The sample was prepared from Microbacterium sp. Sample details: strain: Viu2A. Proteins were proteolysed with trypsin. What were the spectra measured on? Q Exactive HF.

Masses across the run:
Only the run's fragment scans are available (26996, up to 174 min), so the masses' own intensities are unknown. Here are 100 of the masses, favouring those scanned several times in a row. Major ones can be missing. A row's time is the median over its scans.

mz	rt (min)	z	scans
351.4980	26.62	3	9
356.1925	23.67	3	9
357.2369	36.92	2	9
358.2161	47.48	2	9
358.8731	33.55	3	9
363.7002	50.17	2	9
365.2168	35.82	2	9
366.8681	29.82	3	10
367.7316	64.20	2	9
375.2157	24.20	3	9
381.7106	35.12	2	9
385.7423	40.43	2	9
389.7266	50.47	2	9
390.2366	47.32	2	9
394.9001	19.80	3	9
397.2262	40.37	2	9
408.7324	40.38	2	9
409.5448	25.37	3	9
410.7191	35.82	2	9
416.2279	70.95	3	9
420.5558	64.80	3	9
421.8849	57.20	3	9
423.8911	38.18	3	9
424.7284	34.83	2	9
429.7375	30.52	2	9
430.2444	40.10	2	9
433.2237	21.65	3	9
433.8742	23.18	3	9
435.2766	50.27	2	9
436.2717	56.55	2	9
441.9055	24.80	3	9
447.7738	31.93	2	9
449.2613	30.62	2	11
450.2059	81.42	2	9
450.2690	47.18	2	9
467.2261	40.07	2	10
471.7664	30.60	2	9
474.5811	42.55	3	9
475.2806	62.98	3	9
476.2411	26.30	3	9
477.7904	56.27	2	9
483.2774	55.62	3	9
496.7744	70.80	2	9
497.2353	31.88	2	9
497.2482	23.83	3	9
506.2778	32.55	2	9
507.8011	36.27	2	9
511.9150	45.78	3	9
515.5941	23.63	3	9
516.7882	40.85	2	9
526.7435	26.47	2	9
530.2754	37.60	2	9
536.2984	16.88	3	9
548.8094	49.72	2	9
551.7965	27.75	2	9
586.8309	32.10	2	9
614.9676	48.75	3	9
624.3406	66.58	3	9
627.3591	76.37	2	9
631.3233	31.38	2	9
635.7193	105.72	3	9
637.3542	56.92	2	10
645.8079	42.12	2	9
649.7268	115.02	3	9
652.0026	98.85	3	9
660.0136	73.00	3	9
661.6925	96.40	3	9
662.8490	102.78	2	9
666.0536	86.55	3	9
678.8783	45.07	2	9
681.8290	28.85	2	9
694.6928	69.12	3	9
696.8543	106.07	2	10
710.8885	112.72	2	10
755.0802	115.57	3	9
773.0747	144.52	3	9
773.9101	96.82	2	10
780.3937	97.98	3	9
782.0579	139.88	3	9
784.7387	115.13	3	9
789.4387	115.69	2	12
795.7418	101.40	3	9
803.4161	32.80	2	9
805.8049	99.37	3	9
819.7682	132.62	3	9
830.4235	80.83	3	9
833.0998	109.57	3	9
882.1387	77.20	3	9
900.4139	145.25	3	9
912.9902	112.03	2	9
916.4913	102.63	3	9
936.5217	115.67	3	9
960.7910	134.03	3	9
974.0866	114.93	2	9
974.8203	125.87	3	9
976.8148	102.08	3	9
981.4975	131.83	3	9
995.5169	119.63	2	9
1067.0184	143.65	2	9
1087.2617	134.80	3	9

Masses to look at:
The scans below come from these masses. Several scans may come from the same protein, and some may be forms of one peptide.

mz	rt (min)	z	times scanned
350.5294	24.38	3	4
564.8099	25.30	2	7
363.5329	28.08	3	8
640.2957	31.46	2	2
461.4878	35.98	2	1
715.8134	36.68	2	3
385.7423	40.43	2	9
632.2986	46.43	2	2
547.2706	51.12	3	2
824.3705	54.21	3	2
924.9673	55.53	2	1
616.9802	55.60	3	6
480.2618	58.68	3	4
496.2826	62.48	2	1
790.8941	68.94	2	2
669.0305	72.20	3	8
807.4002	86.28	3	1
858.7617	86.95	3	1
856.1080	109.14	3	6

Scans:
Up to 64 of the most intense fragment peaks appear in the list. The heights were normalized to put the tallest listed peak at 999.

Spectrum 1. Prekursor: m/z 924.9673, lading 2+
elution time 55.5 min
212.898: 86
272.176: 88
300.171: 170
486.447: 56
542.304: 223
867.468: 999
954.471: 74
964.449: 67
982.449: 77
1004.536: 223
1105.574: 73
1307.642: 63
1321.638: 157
Fragment assignments: 542.304 -> y5; 867.468 -> y8; 1004.536 -> y9; 1105.574 -> y10; 1321.638 -> y12; 300.171 -> b2; 982.449 -> b8; 1307.642 -> b11; 964.449 -> b8-H2O; 272.176 -> a2; 954.471 -> a8
Peptide call: WLVESETHPVEPAAQR [0.90]

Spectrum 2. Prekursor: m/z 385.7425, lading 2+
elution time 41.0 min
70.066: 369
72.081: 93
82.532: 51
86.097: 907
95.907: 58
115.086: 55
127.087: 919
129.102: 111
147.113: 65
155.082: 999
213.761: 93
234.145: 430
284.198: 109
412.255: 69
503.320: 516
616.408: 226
Fragment assignments: 147.113 -> y1; 234.145 -> y2; 503.320 -> y5; 616.408 -> y6; 155.082 -> b2; 129.102 -> y1-H2O; 127.087 -> a2; 284.198 -> IGL internal; 70.066 -> imm(P); 72.081 -> imm(V); 86.097 -> imm(L/I)
Peptide call: GPIGLVSK [0.99]

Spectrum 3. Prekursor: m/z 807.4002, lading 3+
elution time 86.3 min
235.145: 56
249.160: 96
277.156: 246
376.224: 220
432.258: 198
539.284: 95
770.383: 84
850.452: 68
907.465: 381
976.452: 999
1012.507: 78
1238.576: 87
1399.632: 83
Fragment assignments: 850.452 -> y7; 907.465 -> y8; 770.383 -> b7; 1012.507 -> b9; 1399.632 -> b12
Peptide call: ARVEGQELEEEELGFQEIASR as its M+1 isotope [0.90]

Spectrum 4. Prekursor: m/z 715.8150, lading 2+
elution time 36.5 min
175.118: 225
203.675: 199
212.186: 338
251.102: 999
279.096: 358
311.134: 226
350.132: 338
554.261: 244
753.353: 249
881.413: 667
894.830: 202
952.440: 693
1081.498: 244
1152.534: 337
Fragment assignments: 175.118 -> y1; 554.261 -> y4; 753.353 -> y6; 881.413 -> y7; 952.440 -> y8; 1081.498 -> y9; 1152.534 -> y10; 279.096 -> b2; 350.132 -> b3; 251.102 -> a2
Peptide call: DYAEAQAQESYR [0.99]

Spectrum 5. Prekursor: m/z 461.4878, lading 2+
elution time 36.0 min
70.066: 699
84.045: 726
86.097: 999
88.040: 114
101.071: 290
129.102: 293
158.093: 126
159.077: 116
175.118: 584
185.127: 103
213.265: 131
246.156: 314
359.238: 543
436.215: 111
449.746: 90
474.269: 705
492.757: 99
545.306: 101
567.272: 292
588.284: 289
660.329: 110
Fragment assignments: -
Peptide call: none found

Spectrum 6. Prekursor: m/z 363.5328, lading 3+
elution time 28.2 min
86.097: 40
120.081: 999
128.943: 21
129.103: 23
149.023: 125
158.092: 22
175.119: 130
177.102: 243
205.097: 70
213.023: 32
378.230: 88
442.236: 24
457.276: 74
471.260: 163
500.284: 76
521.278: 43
Fragment assignments: 175.119 -> y1; 500.284 -> y4; 378.230 -> y6++; 471.260 -> y8++; 205.097 -> b2; 158.092 -> y1-NH3; 177.102 -> a2; 120.081 -> imm(F)
Peptide call: FGEVRPVER [0.99]

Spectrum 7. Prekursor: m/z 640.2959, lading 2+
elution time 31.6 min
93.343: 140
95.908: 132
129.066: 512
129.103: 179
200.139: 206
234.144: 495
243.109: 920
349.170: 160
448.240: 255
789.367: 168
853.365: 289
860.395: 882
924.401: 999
Fragment assignments: 234.144 -> y2; 349.170 -> y3; 448.240 -> y4; 853.365 -> y7; 924.401 -> y8; 129.066 -> b2; 243.109 -> b3; 129.103 -> y1-H2O; 789.367 -> y7-CH4SO; 860.395 -> y8-CH4SO
Peptide call: GANLAM[+15.9949]EEVDSK [0.99]

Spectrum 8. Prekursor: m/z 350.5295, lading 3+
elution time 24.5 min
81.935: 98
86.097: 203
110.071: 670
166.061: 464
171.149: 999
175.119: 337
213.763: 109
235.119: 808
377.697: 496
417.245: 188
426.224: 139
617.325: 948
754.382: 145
Fragment assignments: 175.119 -> y1; 417.245 -> y3; 617.325 -> y5; 754.382 -> y6; 377.697 -> y6++; 426.224 -> y7++; 171.149 -> a2; 235.119 -> PH internal; 86.097 -> imm(L/I); 110.071 -> imm(H)
Peptide call: VVPHAELER [0.99]

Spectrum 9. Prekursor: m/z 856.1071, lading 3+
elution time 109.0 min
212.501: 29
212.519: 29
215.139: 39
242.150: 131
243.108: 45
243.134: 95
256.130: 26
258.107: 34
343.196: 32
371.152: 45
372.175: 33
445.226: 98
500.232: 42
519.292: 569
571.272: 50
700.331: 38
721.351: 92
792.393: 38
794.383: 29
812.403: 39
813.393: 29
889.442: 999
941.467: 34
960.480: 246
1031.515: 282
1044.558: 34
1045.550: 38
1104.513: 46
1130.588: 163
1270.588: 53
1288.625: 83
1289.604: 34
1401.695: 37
Fragment assignments: 889.442 -> y8; 445.226 -> y8++; 1045.550 -> y9
Peptide call: FLAEM[+15.9949]GTTGRGTGILRETTPNATR [0.45]; alternatively something unlisted [0.55]

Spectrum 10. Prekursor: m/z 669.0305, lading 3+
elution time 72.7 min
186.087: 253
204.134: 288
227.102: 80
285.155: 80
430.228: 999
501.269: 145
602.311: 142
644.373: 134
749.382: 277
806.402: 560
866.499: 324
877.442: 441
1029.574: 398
Fragment assignments: 204.134 -> y2; 430.228 -> y4; 501.269 -> y5; 602.311 -> y6; 749.382 -> y7; 806.402 -> y8; 877.442 -> y9; 186.087 -> b2; 285.155 -> b3; 866.499 -> b9; 1029.574 -> b10; 227.102 -> PE internal
Peptide call: ANVTKPVVGYVAGFTAPEGK [0.99]

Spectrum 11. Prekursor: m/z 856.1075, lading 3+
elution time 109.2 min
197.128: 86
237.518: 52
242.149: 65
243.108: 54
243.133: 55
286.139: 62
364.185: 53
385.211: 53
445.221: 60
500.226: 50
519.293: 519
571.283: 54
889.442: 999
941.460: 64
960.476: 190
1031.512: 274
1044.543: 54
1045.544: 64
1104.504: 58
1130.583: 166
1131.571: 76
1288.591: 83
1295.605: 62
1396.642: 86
Fragment assignments: 889.442 -> y8; 445.221 -> y8++; 1045.544 -> y9; 1295.605 -> b13; 1044.543 -> b20-H2O++
Peptide call: FLAEM[+15.9949]GTTGRGTGILRETTPNATR [0.60]; alternatively something unlisted [0.40]

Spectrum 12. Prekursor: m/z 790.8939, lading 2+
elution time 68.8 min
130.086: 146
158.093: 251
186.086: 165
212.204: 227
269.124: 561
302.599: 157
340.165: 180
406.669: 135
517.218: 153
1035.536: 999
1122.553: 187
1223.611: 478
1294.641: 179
Fragment assignments: 1035.536 -> y9; 1122.553 -> y10; 1223.611 -> y11; 1294.641 -> y12; 186.086 -> b2; 130.086 -> y1-NH3; 269.124 -> b3-H2O; 340.165 -> b4-H2O; 158.093 -> a2
Peptide call: NATATSPEDVYTALK [0.90]

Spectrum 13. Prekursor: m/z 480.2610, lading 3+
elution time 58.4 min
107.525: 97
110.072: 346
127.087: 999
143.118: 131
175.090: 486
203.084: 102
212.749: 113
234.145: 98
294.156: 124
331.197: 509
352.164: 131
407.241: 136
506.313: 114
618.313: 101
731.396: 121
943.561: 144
Fragment assignments: 234.145 -> y2; 331.197 -> y3; 618.313 -> y6; 731.396 -> y7; 943.561 -> y9; 203.084 -> b2; 175.090 -> a2; 294.156 -> VGH internal; 407.241 -> VGHL internal; 110.072 -> imm(H)
Peptide call: AMVGHLVLDATPSK [0.90]

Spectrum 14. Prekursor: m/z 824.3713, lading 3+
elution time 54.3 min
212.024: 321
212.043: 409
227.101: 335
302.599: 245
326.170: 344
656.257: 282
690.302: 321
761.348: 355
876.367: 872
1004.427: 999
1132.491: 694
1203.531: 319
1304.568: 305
Fragment assignments: 690.302 -> y6; 761.348 -> y7; 876.367 -> y8; 1004.427 -> y9; 1132.491 -> y10; 1203.531 -> y11; 1304.568 -> y12; 656.257 -> b9-H2O; 227.101 -> PE internal; 326.170 -> PEV internal
Peptide call: DGGGGTASAPAPEVTAQQDAADEAER [0.90]

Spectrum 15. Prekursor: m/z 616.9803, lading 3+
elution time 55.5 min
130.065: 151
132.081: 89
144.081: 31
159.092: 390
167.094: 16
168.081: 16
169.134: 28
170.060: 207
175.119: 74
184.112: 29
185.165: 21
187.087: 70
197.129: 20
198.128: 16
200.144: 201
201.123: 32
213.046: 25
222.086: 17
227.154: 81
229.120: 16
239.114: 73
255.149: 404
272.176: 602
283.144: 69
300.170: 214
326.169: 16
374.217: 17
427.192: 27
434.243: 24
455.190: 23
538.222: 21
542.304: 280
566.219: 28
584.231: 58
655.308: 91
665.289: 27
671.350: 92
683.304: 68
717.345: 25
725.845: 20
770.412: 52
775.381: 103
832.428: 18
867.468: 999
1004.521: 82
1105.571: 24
The same neutral mass as scan 1, at another charge and at about the same time. Shared peaks include that scan's b2, y5, y8, y9 and y10.
Fragment assignments: 175.119 -> y1; 374.217 -> y3; 542.304 -> y5; 671.350 -> y6; 770.412 -> y7; 867.468 -> y8; 434.243 -> y8++; 1004.521 -> y9; 1105.571 -> y10; 725.845 -> y13++; 775.381 -> y14++; 300.170 -> b2; 717.345 -> y13-NH3++; 272.176 -> a2; 169.134 -> PV-CO internal; 197.129 -> PV internal; 201.123 -> VE-CO internal; 229.120 -> VE internal; 239.114 -> TH internal; 326.169 -> PVE internal; 455.190 -> SETH internal; 159.092 -> imm(W)
Peptide call: WLVESETHPVEPAAQR [0.99]

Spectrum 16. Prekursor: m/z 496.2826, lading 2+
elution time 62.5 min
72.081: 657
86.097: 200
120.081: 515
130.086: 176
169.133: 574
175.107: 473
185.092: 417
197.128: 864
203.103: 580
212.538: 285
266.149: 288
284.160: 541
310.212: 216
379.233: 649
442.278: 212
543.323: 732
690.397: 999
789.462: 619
Fragment assignments: 442.278 -> y4; 543.323 -> y5; 690.397 -> y6; 789.462 -> y7; 203.103 -> b2; 185.092 -> b2-H2O; 284.160 -> b3-H2O; 175.107 -> a2; 72.081 -> imm(V); 86.097 -> imm(L/I); 120.081 -> imm(F)
Peptide call: TTVFTGLPR [0.99]

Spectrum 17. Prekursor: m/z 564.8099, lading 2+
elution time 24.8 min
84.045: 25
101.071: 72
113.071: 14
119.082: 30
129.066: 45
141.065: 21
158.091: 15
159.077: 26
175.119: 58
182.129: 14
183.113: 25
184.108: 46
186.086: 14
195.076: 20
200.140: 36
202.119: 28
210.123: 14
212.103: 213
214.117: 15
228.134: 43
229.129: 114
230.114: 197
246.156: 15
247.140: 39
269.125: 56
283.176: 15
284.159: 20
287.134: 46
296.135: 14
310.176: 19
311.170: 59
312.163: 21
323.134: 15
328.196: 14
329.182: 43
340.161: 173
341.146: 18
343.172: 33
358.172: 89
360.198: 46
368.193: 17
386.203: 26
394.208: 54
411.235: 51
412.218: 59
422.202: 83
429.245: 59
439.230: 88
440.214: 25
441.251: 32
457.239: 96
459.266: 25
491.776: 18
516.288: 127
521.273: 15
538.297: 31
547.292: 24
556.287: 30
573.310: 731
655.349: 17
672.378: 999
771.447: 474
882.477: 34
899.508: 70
Fragment assignments: 175.119 -> y1; 246.156 -> y2; 360.198 -> y3; 459.266 -> y4; 516.288 -> y5; 573.310 -> y6; 672.378 -> y7; 771.447 -> y8; 899.508 -> y9; 129.066 -> b2; 230.114 -> b3; 358.172 -> b4; 457.239 -> b5; 158.091 -> y1-NH3; 229.129 -> y2-NH3; 343.172 -> y3-NH3; 655.349 -> y7-NH3; 882.477 -> y9-NH3; 491.776 -> y10-H2O++; 212.103 -> b3-H2O; 340.161 -> b4-H2O; 341.146 -> b4-NH3; 439.230 -> b5-H2O; 440.214 -> b5-NH3; 538.297 -> b6-H2O; 101.071 -> a2; 202.119 -> a3; 429.245 -> a5; 141.065 -> GT-H2O internal; 159.077 -> GT internal; 186.086 -> NA internal; 200.140 -> QV-CO internal; 214.117 -> VN internal; 228.134 -> QV internal; 269.125 -> GTQ-H2O internal; 287.134 -> GTQ internal; 311.170 -> TQV-H2O internal; 329.182 -> TQV internal; 386.203 -> GTQV internal; 84.045 -> imm(Q-NH3)
Peptide call: AGTQVVGGVNAR [0.99]

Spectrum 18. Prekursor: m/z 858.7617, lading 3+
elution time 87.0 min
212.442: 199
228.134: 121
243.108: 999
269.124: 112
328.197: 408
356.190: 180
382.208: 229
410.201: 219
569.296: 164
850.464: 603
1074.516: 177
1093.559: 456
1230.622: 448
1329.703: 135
Fragment assignments: 569.296 -> y5; 850.464 -> y8; 1093.559 -> y10; 1230.622 -> y11; 1329.703 -> y12; 1074.516 -> y19++; 243.108 -> b3; 356.190 -> b4; 410.201 -> b5-NH3; 328.197 -> a4; 228.134 -> NL internal
Peptide call: GANLAMEEVDSKVHGWPLATYGTK [0.90]

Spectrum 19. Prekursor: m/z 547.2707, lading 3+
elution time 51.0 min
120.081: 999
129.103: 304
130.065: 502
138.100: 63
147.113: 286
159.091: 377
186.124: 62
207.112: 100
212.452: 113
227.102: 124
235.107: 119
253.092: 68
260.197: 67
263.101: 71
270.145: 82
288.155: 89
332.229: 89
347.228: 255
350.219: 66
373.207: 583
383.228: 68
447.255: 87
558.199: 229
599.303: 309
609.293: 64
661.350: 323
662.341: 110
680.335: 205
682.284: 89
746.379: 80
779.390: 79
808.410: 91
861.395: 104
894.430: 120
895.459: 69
Fragment assignments: 147.113 -> y1; 373.207 -> y3; 599.303 -> y5; 746.379 -> y6; 861.395 -> y7; 350.219 -> b3; 609.293 -> b6; 680.335 -> b7; 779.390 -> b8; 894.430 -> b9; 129.103 -> y1-H2O; 227.102 -> PE internal; 235.107 -> DF-CO internal; 253.092 -> HD internal; 263.101 -> DF internal; 120.081 -> imm(F)
Peptide call: LVHDGSAVDFPEPEK [0.99]
Another precursor seems to contribute: HM[+15.9949]GTDWSFDVDGKK (3+, m/z 546.91): 332.229 -> y3; 447.255 -> y4; 558.199 -> b5; 661.350 -> y6

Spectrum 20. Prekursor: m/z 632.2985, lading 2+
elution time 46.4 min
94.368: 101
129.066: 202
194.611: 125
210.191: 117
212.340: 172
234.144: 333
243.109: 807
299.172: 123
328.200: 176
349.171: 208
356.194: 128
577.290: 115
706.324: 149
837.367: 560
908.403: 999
Compared with scan 7, the neutral mass is about 15.99 Da lighter. Shared peaks include scan 7's b2, b3, y2 and y3. Shifted by that mass: that scan's y7 to 837.367, y8 to 908.403.
Fragment assignments: 234.144 -> y2; 349.171 -> y3; 706.324 -> y6; 837.367 -> y7; 908.403 -> y8; 129.066 -> b2; 243.109 -> b3; 356.194 -> b4; 328.200 -> a4; 299.172 -> ANL internal
Peptide call: GANLAMEEVDSK [0.99]

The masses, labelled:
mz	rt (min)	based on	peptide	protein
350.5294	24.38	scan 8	VVPHAELER	1,4-dihydroxy-2-naphthoyl-CoA synthase (A0ACD4B834)
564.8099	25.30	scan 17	AGTQVVGGVNAR	sucD
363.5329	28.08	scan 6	FGEVRPVER	hemL
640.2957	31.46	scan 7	GANLAM[+15.9949]EEVDSK	L-glutamate gamma-semialdehyde dehydrogenase (A0AAD3ZZ11)
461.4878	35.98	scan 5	unassigned	-
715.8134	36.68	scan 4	DYAEAQAQESYR	hemL
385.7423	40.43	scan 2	GPIGLVSK	sucD
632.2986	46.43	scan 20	GANLAMEEVDSK	L-glutamate gamma-semialdehyde dehydrogenase (A0AAD3ZZ11)
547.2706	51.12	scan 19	LVHDGSAVDFPEPEK	asd
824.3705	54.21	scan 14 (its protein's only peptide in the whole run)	DGGGGTASAPAPEVTAQQDAADEAER	Proline/glycine betaine ABC transporter permease (A0AAD3WZD8) (rests on one peptide)
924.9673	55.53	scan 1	WLVESETHPVEPAAQR	L-glutamate gamma-semialdehyde dehydrogenase (A0AAD3ZZ11)
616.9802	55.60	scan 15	WLVESETHPVEPAAQR	L-glutamate gamma-semialdehyde dehydrogenase (A0AAD3ZZ11)
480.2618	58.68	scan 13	AMVGHLVLDATPSK	L-glutamate gamma-semialdehyde dehydrogenase (A0AAD3ZZ11)
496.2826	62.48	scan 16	TTVFTGLPR	RidA family protein (A0ACD4B9K1)
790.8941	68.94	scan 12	NATATSPEDVYTALK	ABC transporter substrate-binding protein (A0AAJ5VBG1)
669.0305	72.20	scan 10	ANVTKPVVGYVAGFTAPEGK	a variant or close relative of sucD
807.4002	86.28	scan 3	ARVEGQELEEEELGFQEIASR as its M+1 isotope	Helix-turn-helix domain-containing protein (A0AAJ6ARS0)
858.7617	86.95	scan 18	GANLAMEEVDSKVHGWPLATYGTK	L-glutamate gamma-semialdehyde dehydrogenase (A0AAD3ZZ11)
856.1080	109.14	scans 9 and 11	FLAEM[+15.9949]GTTGRGTGILRETTPNATR (uncertain)	ATP-dependent helicase (A0ACD4B2I9), if the peptide is right

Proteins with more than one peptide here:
- Scans 1, 7, 13, 15, 18 and 20: 4 peptides of L-glutamate gamma-semialdehyde dehydrogenase (F6W70_01005, A0AAD3ZZ11, Microbacterium maritypicum). These scans cover residues 22-37, 114-127 and 293-316 of its 1156 residues.
- Scans 2, 10 and 17: 3 peptides of Succinate--CoA ligase [ADP-forming] subunit alpha (sucD, A0AAJ5VD31, Microbacterium maritypicum) or of its close relatives.
- Scans 4 and 6: 2 peptides of Glutamate-1-semialdehyde 2,1-aminomutase (hemL, A0AAD3X307, Microbacterium maritypicum). These scans cover residues 106-114 and 376-387 of its 440 residues.